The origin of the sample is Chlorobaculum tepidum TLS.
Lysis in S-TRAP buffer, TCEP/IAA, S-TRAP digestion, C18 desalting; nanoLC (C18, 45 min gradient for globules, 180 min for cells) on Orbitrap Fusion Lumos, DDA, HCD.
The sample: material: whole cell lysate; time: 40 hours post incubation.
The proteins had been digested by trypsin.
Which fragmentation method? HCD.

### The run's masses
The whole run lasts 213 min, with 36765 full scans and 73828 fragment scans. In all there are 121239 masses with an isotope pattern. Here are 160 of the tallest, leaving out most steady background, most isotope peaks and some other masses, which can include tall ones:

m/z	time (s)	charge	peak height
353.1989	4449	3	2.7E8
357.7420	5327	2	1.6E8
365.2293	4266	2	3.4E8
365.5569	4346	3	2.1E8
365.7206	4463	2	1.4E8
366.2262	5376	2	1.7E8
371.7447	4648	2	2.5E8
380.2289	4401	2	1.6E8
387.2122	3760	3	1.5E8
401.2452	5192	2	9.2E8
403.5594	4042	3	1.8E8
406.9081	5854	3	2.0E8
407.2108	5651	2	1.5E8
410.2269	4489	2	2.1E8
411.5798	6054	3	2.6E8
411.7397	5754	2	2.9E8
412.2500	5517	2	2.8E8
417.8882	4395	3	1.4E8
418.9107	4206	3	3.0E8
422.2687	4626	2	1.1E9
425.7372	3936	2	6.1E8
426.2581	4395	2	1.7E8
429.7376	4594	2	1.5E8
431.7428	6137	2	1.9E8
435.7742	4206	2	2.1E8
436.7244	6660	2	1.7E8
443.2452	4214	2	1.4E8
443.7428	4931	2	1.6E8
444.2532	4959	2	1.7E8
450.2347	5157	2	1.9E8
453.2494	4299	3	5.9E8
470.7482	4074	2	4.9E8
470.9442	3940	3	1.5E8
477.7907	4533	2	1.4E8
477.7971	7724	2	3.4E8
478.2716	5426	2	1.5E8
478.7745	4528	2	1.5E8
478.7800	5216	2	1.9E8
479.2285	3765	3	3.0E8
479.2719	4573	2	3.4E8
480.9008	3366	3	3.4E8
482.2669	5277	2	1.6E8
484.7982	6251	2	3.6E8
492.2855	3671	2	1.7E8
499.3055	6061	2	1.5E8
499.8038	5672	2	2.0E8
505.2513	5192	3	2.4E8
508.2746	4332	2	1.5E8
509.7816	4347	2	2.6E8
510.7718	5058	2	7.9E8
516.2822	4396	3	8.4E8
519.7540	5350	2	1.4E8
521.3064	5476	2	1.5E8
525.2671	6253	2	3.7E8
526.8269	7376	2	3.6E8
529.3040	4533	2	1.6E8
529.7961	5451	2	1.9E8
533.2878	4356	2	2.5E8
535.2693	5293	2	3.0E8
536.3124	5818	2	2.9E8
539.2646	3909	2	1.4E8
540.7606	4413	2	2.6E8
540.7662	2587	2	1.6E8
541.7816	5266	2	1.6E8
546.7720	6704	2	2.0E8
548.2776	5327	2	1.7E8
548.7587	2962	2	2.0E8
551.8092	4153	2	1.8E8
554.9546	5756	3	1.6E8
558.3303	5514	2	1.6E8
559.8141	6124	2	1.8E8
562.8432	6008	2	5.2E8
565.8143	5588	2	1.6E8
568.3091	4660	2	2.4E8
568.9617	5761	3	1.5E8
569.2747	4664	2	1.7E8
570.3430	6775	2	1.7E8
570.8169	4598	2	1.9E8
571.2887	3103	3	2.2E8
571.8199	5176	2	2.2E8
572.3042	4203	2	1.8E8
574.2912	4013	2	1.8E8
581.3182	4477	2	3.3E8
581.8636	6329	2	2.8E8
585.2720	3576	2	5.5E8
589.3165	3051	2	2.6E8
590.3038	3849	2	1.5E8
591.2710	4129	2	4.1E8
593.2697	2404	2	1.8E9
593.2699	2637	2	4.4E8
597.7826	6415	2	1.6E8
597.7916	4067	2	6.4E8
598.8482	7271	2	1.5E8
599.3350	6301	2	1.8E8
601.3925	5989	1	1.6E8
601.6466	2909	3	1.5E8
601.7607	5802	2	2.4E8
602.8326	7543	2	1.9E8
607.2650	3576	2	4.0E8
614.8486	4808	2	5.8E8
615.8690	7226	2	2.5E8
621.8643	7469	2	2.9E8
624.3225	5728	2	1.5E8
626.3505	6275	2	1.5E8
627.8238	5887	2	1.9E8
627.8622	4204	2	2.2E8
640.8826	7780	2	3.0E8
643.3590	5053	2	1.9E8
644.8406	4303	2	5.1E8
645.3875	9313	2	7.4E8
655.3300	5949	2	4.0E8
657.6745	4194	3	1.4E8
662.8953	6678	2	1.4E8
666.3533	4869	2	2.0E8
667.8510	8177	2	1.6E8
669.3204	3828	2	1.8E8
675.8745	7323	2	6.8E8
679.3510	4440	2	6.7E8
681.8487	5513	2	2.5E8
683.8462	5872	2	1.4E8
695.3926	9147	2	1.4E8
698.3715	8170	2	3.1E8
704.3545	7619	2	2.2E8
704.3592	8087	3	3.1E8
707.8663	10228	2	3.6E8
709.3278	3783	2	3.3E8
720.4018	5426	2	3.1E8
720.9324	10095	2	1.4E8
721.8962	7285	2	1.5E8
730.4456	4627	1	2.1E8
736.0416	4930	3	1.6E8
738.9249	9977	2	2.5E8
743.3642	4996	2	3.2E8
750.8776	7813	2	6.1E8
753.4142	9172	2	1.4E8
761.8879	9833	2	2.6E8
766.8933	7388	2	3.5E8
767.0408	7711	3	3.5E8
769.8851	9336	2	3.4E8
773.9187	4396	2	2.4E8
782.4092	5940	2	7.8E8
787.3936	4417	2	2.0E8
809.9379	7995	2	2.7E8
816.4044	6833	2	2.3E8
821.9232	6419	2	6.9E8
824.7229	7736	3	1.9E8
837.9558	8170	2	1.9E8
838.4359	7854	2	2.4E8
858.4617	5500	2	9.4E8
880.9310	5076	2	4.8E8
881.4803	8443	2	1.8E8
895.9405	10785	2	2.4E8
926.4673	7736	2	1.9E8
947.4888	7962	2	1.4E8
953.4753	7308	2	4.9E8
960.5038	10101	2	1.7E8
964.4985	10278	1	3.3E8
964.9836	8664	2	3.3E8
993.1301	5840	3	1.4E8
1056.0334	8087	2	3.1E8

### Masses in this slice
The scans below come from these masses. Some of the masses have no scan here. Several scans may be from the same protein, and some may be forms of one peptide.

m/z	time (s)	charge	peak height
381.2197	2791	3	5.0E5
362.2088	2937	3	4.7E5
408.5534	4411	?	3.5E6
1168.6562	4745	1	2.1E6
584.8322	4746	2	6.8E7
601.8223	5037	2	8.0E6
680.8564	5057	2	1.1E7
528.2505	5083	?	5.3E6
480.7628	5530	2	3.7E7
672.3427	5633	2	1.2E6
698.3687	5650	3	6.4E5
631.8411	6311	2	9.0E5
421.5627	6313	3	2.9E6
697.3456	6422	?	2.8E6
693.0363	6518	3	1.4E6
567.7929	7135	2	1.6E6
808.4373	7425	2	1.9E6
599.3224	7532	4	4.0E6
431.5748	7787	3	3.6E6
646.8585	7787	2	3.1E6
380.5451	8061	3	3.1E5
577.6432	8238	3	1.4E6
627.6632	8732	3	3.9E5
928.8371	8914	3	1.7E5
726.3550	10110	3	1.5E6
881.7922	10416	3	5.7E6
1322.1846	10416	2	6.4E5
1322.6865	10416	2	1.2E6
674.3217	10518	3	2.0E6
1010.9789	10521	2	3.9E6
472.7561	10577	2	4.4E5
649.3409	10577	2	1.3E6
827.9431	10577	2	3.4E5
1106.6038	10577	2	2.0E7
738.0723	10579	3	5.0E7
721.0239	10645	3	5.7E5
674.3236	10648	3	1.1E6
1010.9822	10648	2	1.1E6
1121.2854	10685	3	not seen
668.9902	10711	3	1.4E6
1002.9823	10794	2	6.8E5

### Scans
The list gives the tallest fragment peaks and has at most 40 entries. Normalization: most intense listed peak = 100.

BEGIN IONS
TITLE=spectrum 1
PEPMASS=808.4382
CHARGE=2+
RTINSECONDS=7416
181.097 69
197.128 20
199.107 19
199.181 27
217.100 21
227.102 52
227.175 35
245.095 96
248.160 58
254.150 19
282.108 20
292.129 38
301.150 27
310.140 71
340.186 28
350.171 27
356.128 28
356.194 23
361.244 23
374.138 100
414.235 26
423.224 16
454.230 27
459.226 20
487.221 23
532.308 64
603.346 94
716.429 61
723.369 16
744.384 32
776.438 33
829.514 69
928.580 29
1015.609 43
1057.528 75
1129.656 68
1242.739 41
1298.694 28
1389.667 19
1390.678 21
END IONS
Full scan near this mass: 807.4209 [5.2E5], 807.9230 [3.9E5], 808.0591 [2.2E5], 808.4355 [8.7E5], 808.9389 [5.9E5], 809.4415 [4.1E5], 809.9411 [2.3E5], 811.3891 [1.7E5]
Assignments: 248.160 -> y(2), 361.244 -> y(3), 532.308 -> y(5), 603.346 -> y(6), 716.429 -> y(7), 829.514 -> y(8), 928.580 -> y(9), 1015.609 -> y(10), 1129.656 -> y(11), 1242.739 -> y(12), 245.095 -> b(2), 374.138 -> b(3), 487.221 -> b(4), 181.097 -> b(2)-CH4SO, 310.140 -> b(3)-CH4SO, 356.128 -> b(3)-H2O, 423.224 -> b(4)-CH4SO, 723.369 -> b(7)-CH4SO, 217.100 -> a(2), 459.226 -> a(4), 776.438 -> precursor-CH4SO^2, 199.107 -> int. PE-CO, 199.181 -> int. II-CO, 227.102 -> int. PE, 227.175 -> int. II, 301.150 -> int. NSV, 340.186 -> int. PEI, 356.194 -> int. IAGN, 414.235 -> int. INSV, 454.230 -> int. PEIN
Best candidate: M(ox)PEINSVIIAGNLTK
Probability correct: 99%

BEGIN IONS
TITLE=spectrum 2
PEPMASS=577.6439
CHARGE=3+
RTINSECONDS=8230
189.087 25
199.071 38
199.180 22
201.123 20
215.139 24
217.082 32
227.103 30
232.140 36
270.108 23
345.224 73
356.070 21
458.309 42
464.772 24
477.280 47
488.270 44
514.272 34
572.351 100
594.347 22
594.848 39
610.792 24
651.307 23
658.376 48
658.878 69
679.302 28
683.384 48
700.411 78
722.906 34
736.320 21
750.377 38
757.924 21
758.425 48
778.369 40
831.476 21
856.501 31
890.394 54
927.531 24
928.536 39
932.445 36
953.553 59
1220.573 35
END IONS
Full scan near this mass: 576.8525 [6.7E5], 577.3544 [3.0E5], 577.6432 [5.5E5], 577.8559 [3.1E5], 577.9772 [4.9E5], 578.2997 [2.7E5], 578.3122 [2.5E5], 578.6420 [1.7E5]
Assignments: none
Best candidate: unassigned

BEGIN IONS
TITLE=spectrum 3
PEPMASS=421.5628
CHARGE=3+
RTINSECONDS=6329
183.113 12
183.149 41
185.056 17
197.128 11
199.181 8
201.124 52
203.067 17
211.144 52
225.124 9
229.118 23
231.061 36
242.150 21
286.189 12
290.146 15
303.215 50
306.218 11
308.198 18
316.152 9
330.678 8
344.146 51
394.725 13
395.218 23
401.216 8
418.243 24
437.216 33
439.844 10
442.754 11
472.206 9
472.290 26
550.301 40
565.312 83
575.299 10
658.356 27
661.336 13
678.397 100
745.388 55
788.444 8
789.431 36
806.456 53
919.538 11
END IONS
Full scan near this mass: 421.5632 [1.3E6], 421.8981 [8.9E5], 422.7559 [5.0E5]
Assignments: 303.215 -> y(2), 418.243 -> y(3), 565.312 -> y(4), 678.397 -> y(5), 806.456 -> y(6), 919.538 -> y(7), 575.299 -> y(9)^2, 229.118 -> b(2), 344.146 -> b(3), 286.189 -> y(2)-NH3, 401.216 -> y(3)-NH3, 788.444 -> y(6)-H2O, 789.431 -> y(6)-NH3, 394.725 -> y(6)-H2O^2, 395.218 -> y(6)-NH3^2, 201.124 -> a(2), 316.152 -> a(3), 203.067 -> int. DD-CO, 231.061 -> int. DD, 242.150 -> int. LQ, 472.206 -> int. DDLQ
Best candidate: IDDLQLFDRK
Probability correct: 99%

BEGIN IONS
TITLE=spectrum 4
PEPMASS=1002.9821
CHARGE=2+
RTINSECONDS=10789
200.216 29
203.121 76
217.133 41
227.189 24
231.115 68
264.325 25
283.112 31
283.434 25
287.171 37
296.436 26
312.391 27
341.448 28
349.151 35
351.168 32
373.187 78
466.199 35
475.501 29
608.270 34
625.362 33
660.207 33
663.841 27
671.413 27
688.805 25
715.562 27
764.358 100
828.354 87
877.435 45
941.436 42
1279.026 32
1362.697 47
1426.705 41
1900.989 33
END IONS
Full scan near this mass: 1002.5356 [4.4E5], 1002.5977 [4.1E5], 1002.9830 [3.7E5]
Assignments: 351.168 -> y(3), 466.199 -> y(4), 608.270 -> y(6), 828.354 -> y(8), 941.436 -> y(9), 1426.705 -> y(13), 231.115 -> b(2), 287.171 -> y(3)-CH4SO, 764.358 -> y(8)-CH4SO, 877.435 -> y(9)-CH4SO, 1362.697 -> y(13)-CH4SO, 203.121 -> a(2), 349.151 -> int. FSN, 373.187 -> int. PFQ
Best candidate: MVFSNPFQLIGYAADM(ox)GK
Probability correct: 90%

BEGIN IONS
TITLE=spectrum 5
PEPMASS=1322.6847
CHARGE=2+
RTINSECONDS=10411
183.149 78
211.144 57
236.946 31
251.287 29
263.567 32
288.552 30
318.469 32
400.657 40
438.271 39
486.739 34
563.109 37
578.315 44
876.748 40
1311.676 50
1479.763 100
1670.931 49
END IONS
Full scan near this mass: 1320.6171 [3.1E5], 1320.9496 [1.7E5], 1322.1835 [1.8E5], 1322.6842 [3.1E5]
Assignments: 578.315 -> y(6), 1311.676 -> y(13), 1479.763 -> y(15), 438.271 -> b(5)
Best candidate: AGVPIIGQGQGADPASVVFDSVSSAVSK via the M+1 peak
Probability correct: 60%

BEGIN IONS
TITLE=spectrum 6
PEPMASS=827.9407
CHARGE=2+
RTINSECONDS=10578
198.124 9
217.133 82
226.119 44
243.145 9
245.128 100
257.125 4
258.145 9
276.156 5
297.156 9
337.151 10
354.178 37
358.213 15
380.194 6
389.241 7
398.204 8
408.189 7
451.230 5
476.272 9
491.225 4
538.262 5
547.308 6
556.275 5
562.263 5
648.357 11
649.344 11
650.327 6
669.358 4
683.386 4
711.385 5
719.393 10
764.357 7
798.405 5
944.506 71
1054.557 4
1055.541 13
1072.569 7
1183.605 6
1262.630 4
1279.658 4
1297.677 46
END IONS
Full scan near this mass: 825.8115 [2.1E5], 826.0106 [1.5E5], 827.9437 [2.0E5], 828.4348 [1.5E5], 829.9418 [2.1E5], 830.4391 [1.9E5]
Assignments: 276.156 -> y(2), 389.241 -> y(3), 476.272 -> y(4), 547.308 -> y(5), 648.357 -> y(6), 719.393 -> y(7), 944.506 -> y(9), 1072.569 -> y(10), 1297.677 -> y(12), 649.344 -> y(12)^2, 245.128 -> b(2), 358.213 -> b(3), 711.385 -> b(6), 258.145 -> y(2)-H2O, 1054.557 -> y(10)-H2O, 1055.541 -> y(10)-NH3, 1183.605 -> y(11)-NH3, 1279.658 -> y(12)-H2O, 217.133 -> a(2), 683.386 -> a(6), 198.124 -> int. PQ-CO, 226.119 -> int. PQ, 257.125 -> int. QQ, 297.156 -> int. PQA, 354.178 -> int. PQQ, 398.204 -> int. PQAT, 451.230 -> int. PQQP, 556.275 -> int. PQATAS, 650.327 -> int. PQQPQA
Best candidate: PFLPQQPQATASLEK
Probability correct: 99%

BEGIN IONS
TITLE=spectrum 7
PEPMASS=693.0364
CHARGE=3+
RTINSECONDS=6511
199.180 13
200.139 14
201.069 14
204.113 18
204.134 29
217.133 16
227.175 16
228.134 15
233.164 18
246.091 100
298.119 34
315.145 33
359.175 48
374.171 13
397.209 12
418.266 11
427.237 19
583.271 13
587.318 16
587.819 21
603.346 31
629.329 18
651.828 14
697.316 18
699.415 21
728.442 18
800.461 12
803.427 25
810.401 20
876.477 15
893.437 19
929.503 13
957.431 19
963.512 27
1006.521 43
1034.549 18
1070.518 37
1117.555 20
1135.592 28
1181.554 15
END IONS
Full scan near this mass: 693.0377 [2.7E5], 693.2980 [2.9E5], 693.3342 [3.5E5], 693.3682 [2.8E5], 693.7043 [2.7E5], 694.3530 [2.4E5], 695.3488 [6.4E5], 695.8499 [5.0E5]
Assignments: 204.134 -> y(2), 418.266 -> y(4), 603.346 -> y(6), 876.477 -> y(9), 963.512 -> y(10), 1034.549 -> y(11), 1135.592 -> y(12), 803.427 -> y(16)^2, 246.091 -> b(2), 359.175 -> b(3)
Best candidate: MNLIINDKTASSSVGQTIGK
Probability correct: 99%
Apparently also in the isolation window: WQIM(ox)INGESYK, charge 2, m/z 692.83; its peaks: 315.145 -> b(2), 397.209 -> y(3), 583.271 -> y(5), 697.316 -> y(6), 810.401 -> y(7), 957.431 -> y(8), 1070.518 -> y(9)

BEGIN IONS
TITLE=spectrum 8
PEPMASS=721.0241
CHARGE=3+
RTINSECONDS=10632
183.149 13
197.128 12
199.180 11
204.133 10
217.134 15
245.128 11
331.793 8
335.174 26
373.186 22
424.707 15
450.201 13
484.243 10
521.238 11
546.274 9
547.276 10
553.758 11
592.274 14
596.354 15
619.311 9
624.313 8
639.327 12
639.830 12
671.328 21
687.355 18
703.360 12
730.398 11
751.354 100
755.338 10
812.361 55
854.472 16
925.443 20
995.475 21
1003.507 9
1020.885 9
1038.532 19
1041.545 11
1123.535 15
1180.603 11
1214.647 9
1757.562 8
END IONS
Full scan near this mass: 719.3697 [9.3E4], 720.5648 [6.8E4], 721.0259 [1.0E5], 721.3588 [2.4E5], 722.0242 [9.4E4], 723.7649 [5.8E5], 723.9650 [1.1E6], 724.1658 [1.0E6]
Assignments: 204.133 -> y(2), 335.174 -> y(3), 450.201 -> y(4), 521.238 -> y(5), 592.274 -> y(6), 755.338 -> y(7), 812.361 -> y(8), 925.443 -> y(9), 1038.532 -> y(10), 751.354 -> b(6), 424.707 -> b(7)^2, 995.475 -> b(8), 1123.535 -> b(9), 687.355 -> b(6)-CH4SO, 553.758 -> b(9)-NH3^2, 217.134 -> int. PF-CO, 245.128 -> int. PF, 373.186 -> int. PFQ
Best candidate: RM(ox)VFSNPFQLIGYAADMGK
Probability correct: 99%

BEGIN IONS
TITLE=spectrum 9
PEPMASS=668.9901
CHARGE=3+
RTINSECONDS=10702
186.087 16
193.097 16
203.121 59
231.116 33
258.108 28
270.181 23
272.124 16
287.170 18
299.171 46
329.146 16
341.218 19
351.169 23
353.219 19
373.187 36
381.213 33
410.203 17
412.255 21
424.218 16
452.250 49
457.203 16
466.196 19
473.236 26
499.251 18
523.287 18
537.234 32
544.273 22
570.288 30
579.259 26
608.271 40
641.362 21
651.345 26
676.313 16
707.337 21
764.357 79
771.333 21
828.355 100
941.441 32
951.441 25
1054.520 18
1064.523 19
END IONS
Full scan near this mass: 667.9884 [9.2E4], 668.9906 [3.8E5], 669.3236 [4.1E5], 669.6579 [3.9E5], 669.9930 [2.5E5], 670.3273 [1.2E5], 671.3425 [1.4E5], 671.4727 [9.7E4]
The same neutral mass as scan 4, in a different charge state. Shared peaks include that scan's b(2), y(3), y(4), y(6), y(8) and y(9).
Assignments: 351.169 -> y(3), 466.196 -> y(4), 537.234 -> y(5), 608.271 -> y(6), 771.333 -> y(7), 828.355 -> y(8), 941.441 -> y(9), 1054.520 -> y(10), 231.116 -> b(2), 579.259 -> b(5), 676.313 -> b(6), 951.441 -> b(8), 1064.523 -> b(9), 287.170 -> y(3)-CH4SO, 473.236 -> y(5)-CH4SO, 544.273 -> y(6)-CH4SO, 707.337 -> y(7)-CH4SO, 764.357 -> y(8)-CH4SO, 203.121 -> a(2), 258.108 -> int. AAD, 373.187 -> int. PFQ, 412.255 -> int. QLIG
Best candidate: MVFSNPFQLIGYAADM(ox)GK
Probability correct: 99%

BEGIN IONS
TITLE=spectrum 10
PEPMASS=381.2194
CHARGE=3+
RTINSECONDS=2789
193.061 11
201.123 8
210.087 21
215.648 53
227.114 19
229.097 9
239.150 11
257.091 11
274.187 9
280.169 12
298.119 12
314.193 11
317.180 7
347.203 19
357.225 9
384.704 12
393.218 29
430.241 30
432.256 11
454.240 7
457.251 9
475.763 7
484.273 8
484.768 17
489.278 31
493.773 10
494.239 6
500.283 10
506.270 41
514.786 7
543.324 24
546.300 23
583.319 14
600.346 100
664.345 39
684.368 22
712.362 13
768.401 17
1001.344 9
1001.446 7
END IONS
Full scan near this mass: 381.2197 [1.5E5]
Assignments: 215.648 -> y(3)^2, 280.169 -> y(4)^2, 393.218 -> y(6)^2, 514.786 -> y(8)^2, 201.123 -> b(2), 357.225 -> b(3), 583.319 -> b(5), 712.362 -> b(6), 484.273 -> b(8)^2, 314.193 -> y(2)-NH3, 768.401 -> y(6)-NH3, 384.704 -> y(6)-NH3^2, 506.270 -> y(8)-NH3^2, 475.763 -> b(8)-NH3^2, 684.368 -> a(6)
Best candidate: LSRPEEVRR
Probability correct: 99%

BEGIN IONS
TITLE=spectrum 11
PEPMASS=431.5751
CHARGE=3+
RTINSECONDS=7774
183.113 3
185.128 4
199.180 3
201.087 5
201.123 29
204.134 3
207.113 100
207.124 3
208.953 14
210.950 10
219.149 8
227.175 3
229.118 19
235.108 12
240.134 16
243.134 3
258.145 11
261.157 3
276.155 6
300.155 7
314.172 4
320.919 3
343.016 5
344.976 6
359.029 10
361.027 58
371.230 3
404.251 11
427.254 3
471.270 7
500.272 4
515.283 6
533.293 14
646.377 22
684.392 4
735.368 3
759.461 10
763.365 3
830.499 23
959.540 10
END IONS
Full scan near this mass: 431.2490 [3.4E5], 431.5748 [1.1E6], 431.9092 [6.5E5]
Assignments: 276.155 -> y(2), 404.251 -> y(3), 533.293 -> y(4), 646.377 -> y(5), 759.461 -> y(6), 830.499 -> y(7), 959.540 -> y(8), 235.108 -> b(2), 258.145 -> y(2)-H2O, 515.283 -> y(4)-H2O, 371.230 -> y(6)-H2O^2, 471.270 -> y(8)-H2O^2, 207.113 -> a(2), 185.128 -> int. AL, 199.180 -> int. LL-CO, 201.087 -> int. EA, 201.123 -> int. VE-CO, 227.175 -> int. LL, 229.118 -> int. VE, 243.134 -> int. LE, 300.155 -> int. VEA, 314.172 -> int. EAL, 427.254 -> int. EALL, 500.272 -> int. LEKE
Best candidate: SFVEALLEKEK
Probability correct: 99%

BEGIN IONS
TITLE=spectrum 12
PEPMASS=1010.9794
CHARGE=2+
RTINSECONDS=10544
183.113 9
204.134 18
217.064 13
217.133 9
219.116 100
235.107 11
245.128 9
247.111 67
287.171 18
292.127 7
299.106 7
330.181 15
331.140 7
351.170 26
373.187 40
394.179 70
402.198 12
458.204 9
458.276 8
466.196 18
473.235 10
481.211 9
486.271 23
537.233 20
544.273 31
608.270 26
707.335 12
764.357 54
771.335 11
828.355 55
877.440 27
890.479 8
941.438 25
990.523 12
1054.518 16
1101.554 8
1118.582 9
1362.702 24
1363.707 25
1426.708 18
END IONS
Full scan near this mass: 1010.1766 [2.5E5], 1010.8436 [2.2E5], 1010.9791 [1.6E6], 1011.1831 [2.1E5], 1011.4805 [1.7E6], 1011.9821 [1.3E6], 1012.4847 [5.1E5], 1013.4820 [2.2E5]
Compared with scan 4, this peptide measures about 15.99 Da heavier. Recurring here: scan 4's y(3), y(4), y(6), y(8), y(9) and y(13). Moved by the same mass: that scan's b(2) to 247.111.
Assignments: 204.134 -> y(2), 351.170 -> y(3), 466.196 -> y(4), 537.233 -> y(5), 608.270 -> y(6), 771.335 -> y(7), 828.355 -> y(8), 941.438 -> y(9), 1054.518 -> y(10), 1426.708 -> y(13), 247.111 -> b(2), 394.179 -> b(3), 481.211 -> b(4), 287.171 -> y(3)-CH4SO, 402.198 -> y(4)-CH4SO, 473.235 -> y(5)-CH4SO, 544.273 -> y(6)-CH4SO, 707.335 -> y(7)-CH4SO, 764.357 -> y(8)-CH4SO, 877.440 -> y(9)-CH4SO, 990.523 -> y(10)-CH4SO, 1118.582 -> y(11)-CH4SO, 1362.702 -> y(13)-CH4SO, 183.113 -> b(2)-CH4SO, 330.181 -> b(3)-CH4SO, 219.116 -> a(2), 217.133 -> int. PF-CO, 235.107 -> int. FS, 245.128 -> int. PF, 292.127 -> int. GYA, 373.187 -> int. PFQ, 486.271 -> int. PFQL, 1363.707 -> y(13)-CH4SO iso1
Best candidate: M(ox)VFSNPFQLIGYAADM(ox)GK
Probability correct: 99%

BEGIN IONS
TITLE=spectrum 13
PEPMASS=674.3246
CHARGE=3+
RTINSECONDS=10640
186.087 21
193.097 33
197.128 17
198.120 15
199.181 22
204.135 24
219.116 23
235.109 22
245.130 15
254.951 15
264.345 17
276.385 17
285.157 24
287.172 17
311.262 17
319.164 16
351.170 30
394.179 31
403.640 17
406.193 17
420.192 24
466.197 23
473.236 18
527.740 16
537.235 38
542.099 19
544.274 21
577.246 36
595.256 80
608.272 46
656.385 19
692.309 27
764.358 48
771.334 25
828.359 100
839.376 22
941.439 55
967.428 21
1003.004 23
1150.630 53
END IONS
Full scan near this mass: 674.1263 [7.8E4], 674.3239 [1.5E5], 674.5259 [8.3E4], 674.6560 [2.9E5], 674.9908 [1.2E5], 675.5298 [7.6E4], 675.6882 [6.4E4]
Same neutral mass as scan 12, at another charge, but 2 min later. The peaks in common include scan 12's y(2), y(3), y(4), y(5), y(6), y(7), y(8) and y(9).
Assignments: 204.135 -> y(2), 351.170 -> y(3), 466.197 -> y(4), 537.235 -> y(5), 608.272 -> y(6), 771.334 -> y(7), 828.359 -> y(8), 941.439 -> y(9), 394.179 -> b(3), 595.256 -> b(5), 692.309 -> b(6), 839.376 -> b(7), 967.428 -> b(8), 287.172 -> y(3)-CH4SO, 473.236 -> y(5)-CH4SO, 544.274 -> y(6)-CH4SO, 764.358 -> y(8)-CH4SO, 577.246 -> b(5)-H2O, 219.116 -> a(2), 235.109 -> int. FS, 245.130 -> int. PF
Best candidate: M(ox)VFSNPFQLIGYAADM(ox)GK
Probability correct: 99%

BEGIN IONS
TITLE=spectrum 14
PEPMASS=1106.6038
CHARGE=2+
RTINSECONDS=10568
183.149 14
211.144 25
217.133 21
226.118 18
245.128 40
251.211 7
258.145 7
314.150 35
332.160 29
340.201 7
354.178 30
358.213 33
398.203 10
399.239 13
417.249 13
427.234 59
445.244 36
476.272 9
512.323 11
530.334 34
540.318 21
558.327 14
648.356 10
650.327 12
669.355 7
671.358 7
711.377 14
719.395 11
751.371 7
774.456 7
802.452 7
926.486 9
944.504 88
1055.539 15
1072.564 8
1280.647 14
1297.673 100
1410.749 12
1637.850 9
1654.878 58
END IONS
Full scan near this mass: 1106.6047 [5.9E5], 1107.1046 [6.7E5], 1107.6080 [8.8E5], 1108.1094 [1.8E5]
Relative to scan 6, the neutral mass is about 557.33 Da heavier. The two peak together, so the shorter may have broken off the longer in the ion source. Shared peaks include that scan's y(4), y(6), y(7), y(9), y(10) and y(12). Moved by the same mass: scan 6's b(2) to 802.452 (b(7) here).
Assignments: 476.272 -> y(4), 648.356 -> y(6), 719.395 -> y(7), 944.504 -> y(9), 1072.564 -> y(10), 1297.673 -> y(12), 1410.749 -> y(13), 1654.878 -> y(15), 211.144 -> b(2), 358.213 -> b(3), 445.244 -> b(4), 558.327 -> b(5), 802.452 -> b(7), 258.145 -> y(2)-H2O, 926.486 -> y(9)-H2O, 1055.539 -> y(10)-NH3, 1280.647 -> y(12)-NH3, 1637.850 -> y(15)-NH3, 340.201 -> b(3)-H2O, 427.234 -> b(4)-H2O, 540.318 -> b(5)-H2O, 183.149 -> a(2), 417.249 -> a(4), 530.334 -> a(5), 774.456 -> a(7), 217.133 -> int. PF-CO, 226.118 -> int. PQ, 245.128 -> int. PF, 314.150 -> int. PFS-H2O, 332.160 -> int. PFS, 354.178 -> int. PQQ, 398.203 -> int. PQAT, 650.327 -> int. PQQPQA, 711.377 -> int. PFLPQQ
Best candidate: LPFSLPFLPQQPQATASLEK
Probability correct: 99%

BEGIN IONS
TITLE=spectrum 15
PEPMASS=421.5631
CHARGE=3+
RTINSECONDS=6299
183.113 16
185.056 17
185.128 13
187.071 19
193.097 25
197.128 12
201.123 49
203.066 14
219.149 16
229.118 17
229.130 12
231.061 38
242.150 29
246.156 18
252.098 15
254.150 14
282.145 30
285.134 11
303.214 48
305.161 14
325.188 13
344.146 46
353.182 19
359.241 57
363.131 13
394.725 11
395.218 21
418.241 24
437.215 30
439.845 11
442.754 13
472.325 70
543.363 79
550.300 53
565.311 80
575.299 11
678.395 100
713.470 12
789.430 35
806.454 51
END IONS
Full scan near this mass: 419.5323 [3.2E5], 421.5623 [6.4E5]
The same precursor as scan 3. Shared peaks include that scan's b(2), b(3), y(2), y(3), y(4), y(5), y(6) and y(9)^2.
Assignments: 303.214 -> y(2), 418.241 -> y(3), 565.311 -> y(4), 678.395 -> y(5), 806.454 -> y(6), 575.299 -> y(9)^2, 229.118 -> b(2), 344.146 -> b(3), 789.430 -> y(6)-NH3, 394.725 -> y(6)-H2O^2, 395.218 -> y(6)-NH3^2, 201.123 -> a(2), 203.066 -> int. DD-CO, 231.061 -> int. DD, 242.150 -> int. LQ
Best candidate: IDDLQLFDRK
Probability correct: 99%
Apparently also in the isolation window: EGLALLAR, charge 2, m/z 421.76; its peaks: 187.071 -> b(2), 246.156 -> y(2), 359.241 -> y(3), 472.325 -> y(4), 543.363 -> y(5), 713.470 -> y(7)

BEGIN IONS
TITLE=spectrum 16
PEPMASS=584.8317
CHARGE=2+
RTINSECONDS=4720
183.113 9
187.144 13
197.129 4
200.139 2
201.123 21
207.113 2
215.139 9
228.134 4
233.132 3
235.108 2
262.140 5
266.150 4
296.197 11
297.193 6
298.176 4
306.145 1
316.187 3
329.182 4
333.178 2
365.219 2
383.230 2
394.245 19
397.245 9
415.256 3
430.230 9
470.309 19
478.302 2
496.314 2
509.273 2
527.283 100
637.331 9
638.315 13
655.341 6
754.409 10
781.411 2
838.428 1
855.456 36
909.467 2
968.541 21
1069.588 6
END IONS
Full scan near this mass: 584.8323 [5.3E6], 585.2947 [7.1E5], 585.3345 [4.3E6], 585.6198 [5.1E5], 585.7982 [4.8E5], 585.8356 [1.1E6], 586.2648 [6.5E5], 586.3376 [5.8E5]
Assignments: 262.140 -> y(2), 333.178 -> y(3), 430.230 -> y(4), 527.283 -> y(5), 655.341 -> y(6), 754.409 -> y(7), 855.456 -> y(8), 968.541 -> y(9), 1069.588 -> y(10), 201.123 -> b(2), 415.256 -> b(4), 509.273 -> y(5)-H2O, 637.331 -> y(6)-H2O, 638.315 -> y(6)-NH3, 838.428 -> y(8)-NH3, 183.113 -> b(2)-H2O, 296.197 -> b(3)-H2O, 397.245 -> b(4)-H2O, 496.314 -> b(5)-H2O, 187.144 -> int. TI-CO, 197.129 -> int. TI-H2O, 200.139 -> int. AK, 215.139 -> int. TI, 228.134 -> int. VQ, 266.150 -> int. PPA, 297.193 -> int. PAK, 298.176 -> int. TIT-H2O, 316.187 -> int. TIT, 329.182 -> int. TVQ, 394.245 -> int. PPAK
Best candidate: VTITVQPPAKD
Probability correct: 99%

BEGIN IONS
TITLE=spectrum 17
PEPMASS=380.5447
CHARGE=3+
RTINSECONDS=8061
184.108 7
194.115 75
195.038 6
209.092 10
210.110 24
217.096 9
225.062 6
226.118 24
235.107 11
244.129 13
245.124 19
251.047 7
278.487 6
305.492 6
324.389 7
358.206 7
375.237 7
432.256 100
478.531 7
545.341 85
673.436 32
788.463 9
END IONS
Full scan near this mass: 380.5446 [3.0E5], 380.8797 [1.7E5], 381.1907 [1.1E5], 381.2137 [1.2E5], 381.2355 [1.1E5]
Assignments: 375.237 -> y(3), 432.256 -> y(4), 545.341 -> y(5), 673.436 -> y(6), 788.463 -> y(7), 245.124 -> y(2)-NH3, 358.206 -> y(3)-NH3, 244.129 -> int. DK
Best candidate: GFFDKLGLSR
Probability correct: 99%

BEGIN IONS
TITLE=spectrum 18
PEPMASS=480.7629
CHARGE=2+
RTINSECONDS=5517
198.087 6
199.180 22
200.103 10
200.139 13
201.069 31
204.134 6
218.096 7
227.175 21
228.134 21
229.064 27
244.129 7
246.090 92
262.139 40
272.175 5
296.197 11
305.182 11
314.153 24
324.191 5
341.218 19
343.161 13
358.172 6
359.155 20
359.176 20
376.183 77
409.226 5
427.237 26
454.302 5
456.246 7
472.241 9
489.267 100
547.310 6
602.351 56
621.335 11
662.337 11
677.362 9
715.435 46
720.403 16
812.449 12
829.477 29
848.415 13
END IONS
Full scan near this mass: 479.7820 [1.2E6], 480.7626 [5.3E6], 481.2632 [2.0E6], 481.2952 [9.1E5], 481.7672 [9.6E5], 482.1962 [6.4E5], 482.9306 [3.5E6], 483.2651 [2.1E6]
Assignments: 262.139 -> y(2), 376.183 -> y(3), 489.267 -> y(4), 602.351 -> y(5), 715.435 -> y(6), 829.477 -> y(7), 246.090 -> b(2), 359.176 -> b(3), 244.129 -> y(2)-H2O, 358.172 -> y(3)-H2O, 359.155 -> y(3)-NH3, 812.449 -> y(7)-NH3, 229.064 -> b(2)-NH3, 218.096 -> a(2), 199.180 -> int. LI-CO, 200.139 -> int. NL-CO, 227.175 -> int. LI, 228.134 -> int. NL, 341.218 -> int. NLI, 343.161 -> int. IND, 454.302 -> int. NLII, 456.246 -> int. IIND
Best candidate: MNLIINDK
Probability correct: 99%

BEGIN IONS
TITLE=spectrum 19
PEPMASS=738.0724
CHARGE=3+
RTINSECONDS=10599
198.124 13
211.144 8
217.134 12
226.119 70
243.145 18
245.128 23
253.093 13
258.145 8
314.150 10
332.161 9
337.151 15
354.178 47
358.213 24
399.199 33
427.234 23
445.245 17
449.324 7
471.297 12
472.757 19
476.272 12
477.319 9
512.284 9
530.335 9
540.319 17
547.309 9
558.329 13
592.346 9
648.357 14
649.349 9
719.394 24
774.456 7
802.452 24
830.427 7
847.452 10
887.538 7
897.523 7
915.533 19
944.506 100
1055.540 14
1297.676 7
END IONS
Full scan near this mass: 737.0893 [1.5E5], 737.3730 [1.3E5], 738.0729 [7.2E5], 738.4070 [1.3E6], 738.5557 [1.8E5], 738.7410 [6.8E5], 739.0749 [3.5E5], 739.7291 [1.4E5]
The same neutral mass as scan 14, in a different charge state. Recurring here: scan 14's b(4), b(5), b(7), y(4), y(6), y(7), y(9) and y(12).
Assignments: 476.272 -> y(4), 547.309 -> y(5), 648.357 -> y(6), 719.394 -> y(7), 847.452 -> y(8), 944.506 -> y(9), 472.757 -> y(9)^2, 1297.676 -> y(12), 211.144 -> b(2), 358.213 -> b(3), 445.245 -> b(4), 558.329 -> b(5), 802.452 -> b(7), 915.533 -> b(8), 258.145 -> y(2)-H2O, 830.427 -> y(8)-NH3, 1055.540 -> y(10)-NH3, 427.234 -> b(4)-H2O, 540.319 -> b(5)-H2O, 897.523 -> b(8)-H2O, 530.335 -> a(5), 774.456 -> a(7), 887.538 -> a(8), 198.124 -> int. PQ-CO, 217.134 -> int. PF-CO, 226.119 -> int. PQ, 245.128 -> int. PF, 314.150 -> int. PFS-H2O, 332.161 -> int. PFS, 354.178 -> int. PQQ, 471.297 -> int. LPFL
Best candidate: LPFSLPFLPQQPQATASLEK
Probability correct: 99%

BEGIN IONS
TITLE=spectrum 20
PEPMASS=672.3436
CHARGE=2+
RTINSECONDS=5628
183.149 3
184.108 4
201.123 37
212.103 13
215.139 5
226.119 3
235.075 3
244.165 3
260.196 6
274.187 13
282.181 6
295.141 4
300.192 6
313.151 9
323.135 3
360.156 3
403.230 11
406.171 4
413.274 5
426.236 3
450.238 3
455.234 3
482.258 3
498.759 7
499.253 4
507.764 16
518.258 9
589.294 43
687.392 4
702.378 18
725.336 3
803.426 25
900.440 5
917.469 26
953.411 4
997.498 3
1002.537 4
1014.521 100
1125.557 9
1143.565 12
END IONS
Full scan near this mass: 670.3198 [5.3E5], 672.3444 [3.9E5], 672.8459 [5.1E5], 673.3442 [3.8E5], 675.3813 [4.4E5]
Assignments: none
Best candidate: unknown

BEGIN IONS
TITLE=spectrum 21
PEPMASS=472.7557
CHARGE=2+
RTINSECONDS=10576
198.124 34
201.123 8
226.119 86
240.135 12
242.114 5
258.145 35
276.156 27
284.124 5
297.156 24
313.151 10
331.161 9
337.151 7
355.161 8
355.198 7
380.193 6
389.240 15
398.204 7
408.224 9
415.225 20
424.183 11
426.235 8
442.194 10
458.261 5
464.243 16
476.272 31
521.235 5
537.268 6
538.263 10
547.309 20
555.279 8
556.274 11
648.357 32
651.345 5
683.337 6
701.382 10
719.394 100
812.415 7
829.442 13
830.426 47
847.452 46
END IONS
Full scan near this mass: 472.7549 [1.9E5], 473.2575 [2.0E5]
Relative to scan 6, this peptide measures about 710.37 Da lighter. The two peak together, so the shorter may have broken off the longer in the ion source. The peaks in common include scan 6's y(2), y(3), y(4), y(5), y(6) and y(7).
Assignments: 276.156 -> y(2), 389.240 -> y(3), 476.272 -> y(4), 547.309 -> y(5), 648.357 -> y(6), 719.394 -> y(7), 847.452 -> y(8), 226.119 -> b(2), 297.156 -> b(3), 398.204 -> b(4), 556.274 -> b(6), 258.145 -> y(2)-H2O, 458.261 -> y(4)-H2O, 701.382 -> y(7)-H2O, 829.442 -> y(8)-H2O, 830.426 -> y(8)-NH3, 415.225 -> y(8)-H2O^2, 380.193 -> b(4)-H2O, 538.263 -> b(6)-H2O, 651.345 -> b(7)-H2O, 198.124 -> a(2), 464.243 -> precursor-NH3^2, 201.123 -> int. SL, 331.161 -> int. ATAS
Best candidate: PQATASLEK
Probability correct: 99%

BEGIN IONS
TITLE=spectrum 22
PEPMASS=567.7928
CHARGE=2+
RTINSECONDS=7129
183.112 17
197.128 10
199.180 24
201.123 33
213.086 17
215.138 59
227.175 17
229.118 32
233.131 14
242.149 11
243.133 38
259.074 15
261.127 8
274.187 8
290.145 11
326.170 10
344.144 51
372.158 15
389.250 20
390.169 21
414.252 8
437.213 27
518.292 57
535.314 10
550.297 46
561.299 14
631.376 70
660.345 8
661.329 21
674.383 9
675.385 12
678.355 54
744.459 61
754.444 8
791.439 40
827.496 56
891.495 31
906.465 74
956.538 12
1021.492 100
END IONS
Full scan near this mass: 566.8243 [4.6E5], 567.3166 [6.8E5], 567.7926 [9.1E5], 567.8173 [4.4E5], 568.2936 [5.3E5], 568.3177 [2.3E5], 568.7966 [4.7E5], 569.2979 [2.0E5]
Compared with scan 3, this peptide measures about 128.10 Da lighter. Recurring here: that scan's b(2) and b(3). Moved by the same mass: that scan's y(3) to 290.145 (y(2) here), y(4) to 437.213 (y(3) here), y(5) to 550.297 (y(4) here), y(6) to 678.355 (y(5) here), y(7) to 791.439 (y(6) here).
Assignments: 290.145 -> y(2), 437.213 -> y(3), 550.297 -> y(4), 678.355 -> y(5), 791.439 -> y(6), 906.465 -> y(7), 1021.492 -> y(8), 229.118 -> b(2), 344.144 -> b(3), 660.345 -> y(5)-H2O, 661.329 -> y(5)-NH3, 201.123 -> a(2), 242.149 -> int. LQ
Best candidate: IDDLQLFDR
Probability correct: 99%
Apparently also in the isolation window: LEM(ox)LLETLR, charge 2, m/z 567.32; its peaks: 243.133 -> b(2), 389.250 -> y(3), 390.169 -> b(3), 518.292 -> y(4), 631.376 -> y(5), 744.459 -> y(6), 891.495 -> y(7)

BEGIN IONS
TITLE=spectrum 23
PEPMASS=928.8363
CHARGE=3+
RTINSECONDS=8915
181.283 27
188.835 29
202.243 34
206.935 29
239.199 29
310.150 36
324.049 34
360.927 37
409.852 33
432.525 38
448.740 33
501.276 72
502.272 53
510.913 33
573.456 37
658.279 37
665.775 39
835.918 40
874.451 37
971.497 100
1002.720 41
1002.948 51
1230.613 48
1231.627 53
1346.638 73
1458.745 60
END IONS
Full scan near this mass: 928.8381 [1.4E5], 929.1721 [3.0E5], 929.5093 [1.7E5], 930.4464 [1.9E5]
Assignments: 502.272 -> y(4), 971.497 -> y(9), 1230.613 -> y(12), 1458.745 -> y(14), 501.276 -> b(9)^2, 1231.627 -> y(12) iso1
Best candidate: KIPEAPHEVLLVLDGTTGQNAVQQAR
Probability correct: 60%

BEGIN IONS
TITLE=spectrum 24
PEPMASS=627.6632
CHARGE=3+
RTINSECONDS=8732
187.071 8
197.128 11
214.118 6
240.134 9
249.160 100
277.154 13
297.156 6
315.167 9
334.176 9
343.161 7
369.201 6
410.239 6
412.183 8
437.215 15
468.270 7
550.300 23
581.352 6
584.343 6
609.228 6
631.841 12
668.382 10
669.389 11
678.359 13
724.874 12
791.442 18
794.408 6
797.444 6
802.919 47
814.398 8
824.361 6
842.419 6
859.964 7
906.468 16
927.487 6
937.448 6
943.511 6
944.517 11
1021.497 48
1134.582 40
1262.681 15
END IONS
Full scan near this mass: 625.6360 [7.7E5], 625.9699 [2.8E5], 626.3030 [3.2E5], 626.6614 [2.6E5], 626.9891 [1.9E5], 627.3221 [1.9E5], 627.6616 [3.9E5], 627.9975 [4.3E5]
Relative to scan 22, this peptide measures about 746.40 Da heavier. The peaks in common include that scan's y(3), y(4), y(5), y(6), y(7) and y(8).
Assignments: 437.215 -> y(3), 550.300 -> y(4), 678.359 -> y(5), 791.442 -> y(6), 906.468 -> y(7), 1021.497 -> y(8), 1134.582 -> y(9), 1262.681 -> y(10), 631.841 -> y(10)^2, 724.874 -> y(12)^2, 802.919 -> y(14)^2, 277.154 -> b(2), 334.176 -> b(3), 794.408 -> y(14)-NH3^2, 249.160 -> a(2), 187.071 -> int. GE, 214.118 -> int. GVG, 297.156 -> int. GEK-H2O, 315.167 -> int. GEK, 343.161 -> int. GVGE
Best candidate: YIGVGEKIDDLQLFDR
Probability correct: 99%

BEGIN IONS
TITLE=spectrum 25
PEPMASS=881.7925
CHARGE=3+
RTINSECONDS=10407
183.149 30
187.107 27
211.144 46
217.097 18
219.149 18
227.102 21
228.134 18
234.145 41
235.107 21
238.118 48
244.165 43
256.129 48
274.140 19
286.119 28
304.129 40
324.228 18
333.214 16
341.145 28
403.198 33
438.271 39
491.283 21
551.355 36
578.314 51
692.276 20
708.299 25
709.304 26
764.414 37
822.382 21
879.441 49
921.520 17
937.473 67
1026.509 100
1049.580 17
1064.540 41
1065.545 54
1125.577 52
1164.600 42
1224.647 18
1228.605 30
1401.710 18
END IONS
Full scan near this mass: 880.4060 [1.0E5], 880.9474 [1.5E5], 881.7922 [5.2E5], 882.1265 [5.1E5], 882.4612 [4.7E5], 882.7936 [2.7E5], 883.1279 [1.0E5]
Assignments: 234.145 -> y(2), 333.214 -> y(3), 491.283 -> y(5), 578.314 -> y(6), 764.414 -> y(8), 879.441 -> y(9), 1026.509 -> y(10), 1125.577 -> y(11), 1224.647 -> y(12), 228.134 -> b(3), 438.271 -> b(5), 551.355 -> b(6), 921.520 -> b(10), 1049.580 -> b(12), 1164.600 -> b(13), 1401.710 -> b(16)-H2O, 183.149 -> int. PI-CO, 187.107 -> int. SV, 211.144 -> int. PI, 238.118 -> int. PAS-H2O, 256.129 -> int. PAS, 274.140 -> int. SVS, 324.228 -> int. PII, 341.145 -> int. GADP
Best candidate: AGVPIIGQGQGADPASVVFDSVSSAVSK
Probability correct: 99%

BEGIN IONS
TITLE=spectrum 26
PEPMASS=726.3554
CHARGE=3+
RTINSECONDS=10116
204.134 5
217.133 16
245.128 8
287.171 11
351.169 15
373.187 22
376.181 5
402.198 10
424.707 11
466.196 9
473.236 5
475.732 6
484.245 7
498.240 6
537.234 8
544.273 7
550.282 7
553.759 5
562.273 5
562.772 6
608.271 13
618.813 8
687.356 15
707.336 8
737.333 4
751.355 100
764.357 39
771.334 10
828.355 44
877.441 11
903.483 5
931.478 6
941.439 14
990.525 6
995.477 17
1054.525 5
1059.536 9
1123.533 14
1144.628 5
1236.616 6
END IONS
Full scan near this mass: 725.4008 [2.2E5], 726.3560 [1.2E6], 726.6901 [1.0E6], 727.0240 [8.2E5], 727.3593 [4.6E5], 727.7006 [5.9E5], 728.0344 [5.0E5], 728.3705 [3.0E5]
Compared with scan 8, the neutral mass is about 15.99 Da heavier. Recurring here: scan 8's b(6), b(7)^2, b(8), b(9) and y(2). Moved by the same mass: that scan's y(3) to 351.169, y(4) to 466.196, y(5) to 537.234, y(6) to 608.271, y(7) to 771.334.
Assignments: 204.134 -> y(2), 351.169 -> y(3), 466.196 -> y(4), 537.234 -> y(5), 608.271 -> y(6), 771.334 -> y(7), 828.355 -> y(8), 941.439 -> y(9), 1054.525 -> y(10), 550.282 -> b(4), 751.355 -> b(6), 376.181 -> b(6)^2, 424.707 -> b(7)^2, 995.477 -> b(8), 498.240 -> b(8)^2, 1123.533 -> b(9), 562.273 -> b(9)^2, 1236.616 -> b(10), 618.813 -> b(10)^2, 287.171 -> y(3)-CH4SO, 402.198 -> y(4)-CH4SO, 473.236 -> y(5)-CH4SO, 544.273 -> y(6)-CH4SO, 707.336 -> y(7)-CH4SO, 764.357 -> y(8)-CH4SO, 877.441 -> y(9)-CH4SO, 990.525 -> y(10)-CH4SO, 687.356 -> b(6)-CH4SO, 931.478 -> b(8)-CH4SO, 1059.536 -> b(9)-CH4SO, 553.759 -> b(9)-NH3^2, 217.133 -> int. PF-CO, 245.128 -> int. PF, 373.187 -> int. PFQ, 562.772 -> b(9)^2 iso1
Best candidate: RM(ox)VFSNPFQLIGYAADM(ox)GK
Probability correct: 99%

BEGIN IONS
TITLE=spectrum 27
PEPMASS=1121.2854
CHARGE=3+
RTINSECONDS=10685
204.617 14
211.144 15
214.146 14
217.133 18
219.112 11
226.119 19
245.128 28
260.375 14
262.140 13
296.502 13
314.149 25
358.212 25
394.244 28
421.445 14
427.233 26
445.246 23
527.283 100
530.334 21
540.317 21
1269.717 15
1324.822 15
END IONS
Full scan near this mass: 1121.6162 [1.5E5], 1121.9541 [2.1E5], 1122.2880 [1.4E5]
Against scan 19, this peptide measures about 1149.64 Da heavier. Recurring here: that scan's b(2), b(3) and b(4).
Assignments: 262.140 -> y(2), 527.283 -> y(5), 211.144 -> b(2), 358.212 -> b(3), 445.246 -> b(4), 427.233 -> b(4)-H2O, 540.317 -> b(5)-H2O, 217.133 -> int. PF-CO, 226.119 -> int. PQ, 245.128 -> int. PF, 394.244 -> int. PPAK
Best candidate: LPFSLPFLPQQPQATASLEKVTITVQPPAKD
Probability correct: 60%

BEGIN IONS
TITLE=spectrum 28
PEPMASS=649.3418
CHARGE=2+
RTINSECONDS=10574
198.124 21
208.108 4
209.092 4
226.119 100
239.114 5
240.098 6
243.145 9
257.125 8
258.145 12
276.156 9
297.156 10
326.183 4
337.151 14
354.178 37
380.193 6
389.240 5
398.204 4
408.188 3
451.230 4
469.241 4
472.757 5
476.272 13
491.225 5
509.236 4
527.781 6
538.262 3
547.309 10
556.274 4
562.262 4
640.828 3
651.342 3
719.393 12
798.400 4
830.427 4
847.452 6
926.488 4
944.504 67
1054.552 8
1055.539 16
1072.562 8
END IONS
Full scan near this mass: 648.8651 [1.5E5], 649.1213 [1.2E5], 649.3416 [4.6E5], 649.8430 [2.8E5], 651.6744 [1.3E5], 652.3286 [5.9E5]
Compared with scan 21, the neutral mass is about 353.17 Da heavier. The two peak together, so the shorter may have broken off the longer in the ion source. Recurring here: that scan's b(2), y(2), y(3), y(4), y(5), y(7) and y(8).
Assignments: 276.156 -> y(2), 389.240 -> y(3), 476.272 -> y(4), 547.309 -> y(5), 719.393 -> y(7), 847.452 -> y(8), 944.504 -> y(9), 472.757 -> y(9)^2, 1072.562 -> y(10), 226.119 -> b(2), 354.178 -> b(3), 451.230 -> b(4), 258.145 -> y(2)-H2O, 830.427 -> y(8)-NH3, 926.488 -> y(9)-H2O, 1054.552 -> y(10)-H2O, 1055.539 -> y(10)-NH3, 527.781 -> y(10)-H2O^2, 208.108 -> b(2)-H2O, 209.092 -> b(2)-NH3, 337.151 -> b(3)-NH3, 562.262 -> b(5)-NH3, 198.124 -> a(2), 326.183 -> a(3), 640.828 -> precursor-NH3^2, 257.125 -> int. QQ, 297.156 -> int. PQA, 398.204 -> int. PQAT, 469.241 -> int. PQATA, 556.274 -> int. PQATAS
Best candidate: PQQPQATASLEK
Probability correct: 99%

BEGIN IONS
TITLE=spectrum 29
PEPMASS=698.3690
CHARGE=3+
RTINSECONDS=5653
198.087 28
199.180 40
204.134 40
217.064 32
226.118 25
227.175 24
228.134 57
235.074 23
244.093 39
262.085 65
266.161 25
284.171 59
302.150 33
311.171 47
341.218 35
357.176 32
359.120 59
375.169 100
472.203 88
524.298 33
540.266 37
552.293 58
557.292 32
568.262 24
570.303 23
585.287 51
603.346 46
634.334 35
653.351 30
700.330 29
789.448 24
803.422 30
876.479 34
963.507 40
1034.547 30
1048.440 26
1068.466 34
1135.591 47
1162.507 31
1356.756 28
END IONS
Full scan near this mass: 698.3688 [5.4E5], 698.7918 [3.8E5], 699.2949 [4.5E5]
Against scan 7, this peptide measures about 16.00 Da heavier. The peaks in common include scan 7's y(2), y(6), y(9), y(10), y(11), y(12) and y(16)^2. Shifted by that mass: scan 7's b(2) to 262.085, b(3) to 375.169.
Assignments: 204.134 -> y(2), 603.346 -> y(6), 789.448 -> y(8), 876.479 -> y(9), 963.507 -> y(10), 1034.547 -> y(11), 1135.591 -> y(12), 803.422 -> y(16)^2, 262.085 -> b(2), 375.169 -> b(3), 198.087 -> b(2)-CH4SO, 311.171 -> b(3)-CH4SO, 341.218 -> int. NLI
Best candidate: M(ox)NLIINDKTASSSVGQTIGK
Probability correct: 99%

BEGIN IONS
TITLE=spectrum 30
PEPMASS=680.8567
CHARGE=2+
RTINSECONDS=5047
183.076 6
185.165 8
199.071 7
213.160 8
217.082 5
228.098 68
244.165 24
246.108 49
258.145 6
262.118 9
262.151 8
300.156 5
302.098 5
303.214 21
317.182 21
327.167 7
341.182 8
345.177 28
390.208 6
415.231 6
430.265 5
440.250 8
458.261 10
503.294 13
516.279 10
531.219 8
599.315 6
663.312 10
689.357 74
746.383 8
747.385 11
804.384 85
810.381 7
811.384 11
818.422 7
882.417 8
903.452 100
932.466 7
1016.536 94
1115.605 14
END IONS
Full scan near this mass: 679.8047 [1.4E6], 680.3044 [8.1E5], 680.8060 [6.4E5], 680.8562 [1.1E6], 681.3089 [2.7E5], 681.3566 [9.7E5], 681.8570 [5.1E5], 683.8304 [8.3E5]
Assignments: 262.151 -> y(2), 390.208 -> y(3), 503.294 -> y(4), 689.357 -> y(6), 804.384 -> y(7), 903.452 -> y(8), 1016.536 -> y(9), 1115.605 -> y(10), 246.108 -> b(3), 345.177 -> b(4), 458.261 -> b(5), 228.098 -> b(3)-H2O, 327.167 -> b(4)-H2O, 440.250 -> b(5)-H2O, 317.182 -> a(4), 430.265 -> a(5), 185.165 -> int. VL-CO, 213.160 -> int. VL, 258.145 -> int. SAV, 300.156 -> int. GEL, 302.098 -> int. DGE
Best candidate: SSAVLVDGELQSR
Probability correct: 99%
Apparently also in the isolation window: ESFNAFM(ox)TGNPK, charge 2, m/z 679.80; its peaks: 217.082 -> b(2), 244.165 -> y(2), 415.231 -> y(4), 516.279 -> y(5), 663.312 -> y(6), 810.381 -> y(7)

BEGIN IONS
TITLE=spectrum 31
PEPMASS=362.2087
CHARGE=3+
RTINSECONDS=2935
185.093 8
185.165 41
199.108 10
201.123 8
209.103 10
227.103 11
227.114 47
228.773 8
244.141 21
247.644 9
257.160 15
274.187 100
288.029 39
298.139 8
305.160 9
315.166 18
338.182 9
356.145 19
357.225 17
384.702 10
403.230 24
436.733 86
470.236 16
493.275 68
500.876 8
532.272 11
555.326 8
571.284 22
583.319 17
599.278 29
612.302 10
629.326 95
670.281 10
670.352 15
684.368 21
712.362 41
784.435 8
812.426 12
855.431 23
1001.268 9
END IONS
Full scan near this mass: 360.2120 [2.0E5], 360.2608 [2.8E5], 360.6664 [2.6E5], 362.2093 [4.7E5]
Assignments: 274.187 -> y(2), 403.230 -> y(3), 532.272 -> y(4), 629.326 -> y(5), 315.166 -> y(5)^2, 436.733 -> y(7)^2, 493.275 -> y(8)^2, 257.160 -> y(2)-NH3, 612.302 -> y(5)-NH3, 384.702 -> y(6)-NH3^2, 855.431 -> y(7)-NH3, 185.165 -> a(2), 199.108 -> int. PE-CO, 201.123 -> int. LS, 227.103 -> int. PE, 244.141 -> int. SR, 356.145 -> int. PEE, 357.225 -> int. LSR, 470.236 -> int. SRPE
Best candidate: VLSRPEEVR
Probability correct: 99%

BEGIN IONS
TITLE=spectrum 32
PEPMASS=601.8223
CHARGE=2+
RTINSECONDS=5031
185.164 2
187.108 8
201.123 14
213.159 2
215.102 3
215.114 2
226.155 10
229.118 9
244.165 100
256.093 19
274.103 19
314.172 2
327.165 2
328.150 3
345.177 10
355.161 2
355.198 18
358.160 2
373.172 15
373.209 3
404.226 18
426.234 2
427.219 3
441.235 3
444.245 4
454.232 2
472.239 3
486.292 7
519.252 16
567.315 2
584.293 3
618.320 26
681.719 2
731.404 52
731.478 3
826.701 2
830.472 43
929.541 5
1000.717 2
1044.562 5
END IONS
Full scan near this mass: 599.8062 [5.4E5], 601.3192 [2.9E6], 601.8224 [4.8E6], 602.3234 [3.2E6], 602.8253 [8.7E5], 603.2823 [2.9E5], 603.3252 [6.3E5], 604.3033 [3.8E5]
Assignments: 404.226 -> y(4), 519.252 -> y(5), 618.320 -> y(6), 731.404 -> y(7), 830.472 -> y(8), 929.541 -> y(9), 1044.562 -> y(10), 274.103 -> b(3), 373.172 -> b(4), 472.239 -> b(5), 215.114 -> y(2)-NH3, 256.093 -> b(3)-H2O, 355.161 -> b(4)-H2O, 454.232 -> b(5)-H2O, 567.315 -> b(6)-H2O, 345.177 -> a(4), 444.245 -> a(5), 185.164 -> int. VL-CO, 187.108 -> int. DV-CO, 213.159 -> int. VL, 215.102 -> int. DV, 314.172 -> int. DVV
Best candidate: GTDVVLVDTAGR
Probability correct: 99%

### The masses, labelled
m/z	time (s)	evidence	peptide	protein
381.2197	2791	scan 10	LSRPEEVRR	csmI
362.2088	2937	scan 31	VLSRPEEVR	csmI
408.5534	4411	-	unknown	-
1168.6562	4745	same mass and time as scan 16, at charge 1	VTITVQPPAKD	csmI
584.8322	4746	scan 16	VTITVQPPAKD	csmI
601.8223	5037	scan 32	GTDVVLVDTAGR	ftsY
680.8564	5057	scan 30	SSAVLVDGELQSR	ssb2
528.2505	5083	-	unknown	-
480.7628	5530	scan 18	MNLIINDK	csmI
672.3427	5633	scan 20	unknown	-
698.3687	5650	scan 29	M(ox)NLIINDKTASSSVGQTIGK	csmI
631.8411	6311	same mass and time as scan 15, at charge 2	IDDLQLFDRK	ftsY
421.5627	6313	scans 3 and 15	IDDLQLFDRK	ftsY
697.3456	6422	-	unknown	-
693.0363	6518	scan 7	MNLIINDKTASSSVGQTIGK	csmI
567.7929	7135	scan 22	IDDLQLFDR	ftsY
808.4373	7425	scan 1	M(ox)PEINSVIIAGNLTK	ssb2
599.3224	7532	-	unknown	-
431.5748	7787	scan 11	SFVEALLEKEK	ftsY
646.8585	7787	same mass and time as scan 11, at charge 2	SFVEALLEKEK	ftsY
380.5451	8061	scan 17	GFFDKLGLSR	ftsY
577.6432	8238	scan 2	unknown	-
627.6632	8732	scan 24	YIGVGEKIDDLQLFDR	ftsY
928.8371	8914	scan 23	KIPEAPHEVLLVLDGTTGQNAVQQAR (uncertain)	ftsY, if the peptide is right
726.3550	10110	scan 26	RM(ox)VFSNPFQLIGYAADM(ox)GK	csmI
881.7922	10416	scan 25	AGVPIIGQGQGADPASVVFDSVSSAVSK	ftsY
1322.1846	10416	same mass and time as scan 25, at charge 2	AGVPIIGQGQGADPASVVFDSVSSAVSK	ftsY
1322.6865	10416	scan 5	AGVPIIGQGQGADPASVVFDSVSSAVSK via the M+1 peak (uncertain)	ftsY, if the peptide is right
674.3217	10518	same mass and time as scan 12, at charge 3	M(ox)VFSNPFQLIGYAADM(ox)GK	csmI
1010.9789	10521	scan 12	M(ox)VFSNPFQLIGYAADM(ox)GK	csmI
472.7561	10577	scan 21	PQATASLEK	csmI
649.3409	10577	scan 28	PQQPQATASLEK	csmI
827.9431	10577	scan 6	PFLPQQPQATASLEK	csmI
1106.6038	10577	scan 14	LPFSLPFLPQQPQATASLEK	csmI
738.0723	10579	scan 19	LPFSLPFLPQQPQATASLEK	csmI
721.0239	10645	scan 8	RM(ox)VFSNPFQLIGYAADMGK	csmI
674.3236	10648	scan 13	M(ox)VFSNPFQLIGYAADM(ox)GK	csmI
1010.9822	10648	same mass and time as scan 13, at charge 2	M(ox)VFSNPFQLIGYAADM(ox)GK	csmI
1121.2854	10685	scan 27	LPFSLPFLPQQPQATASLEKVTITVQPPAKD (uncertain)	csmI, if the peptide is right
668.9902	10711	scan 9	MVFSNPFQLIGYAADM(ox)GK	csmI
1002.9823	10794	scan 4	MVFSNPFQLIGYAADM(ox)GK	csmI

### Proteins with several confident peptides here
- Scans 1 and 30: 2 peptides of Single-stranded DNA-binding protein 2 (ssb2, Q8KAM2). These scans cover residues 1-15 and 73-85 of its 148 residues.
- Scans 3, 11, 15, 17, 22, 24, 25 and 32: 7 peptides of Signal recognition particle receptor FtsY (ftsY, Q8KFX0). These scans cover residues 2-11, 166-205 and 289-316 of its 316 residues. Scans 5 and 23 may belong here too.
- Scans 4, 6, 7, 8, 9, 10, 12, 13, 14, 16, 18, 19, 21, 26, 28, 29 and 31: 11 peptides of Chlorosome protein I (csmI, O68988). These scans cover residues 1-20, 89-116 and 214-244 of its 244 residues. Scan 27 may belong here too.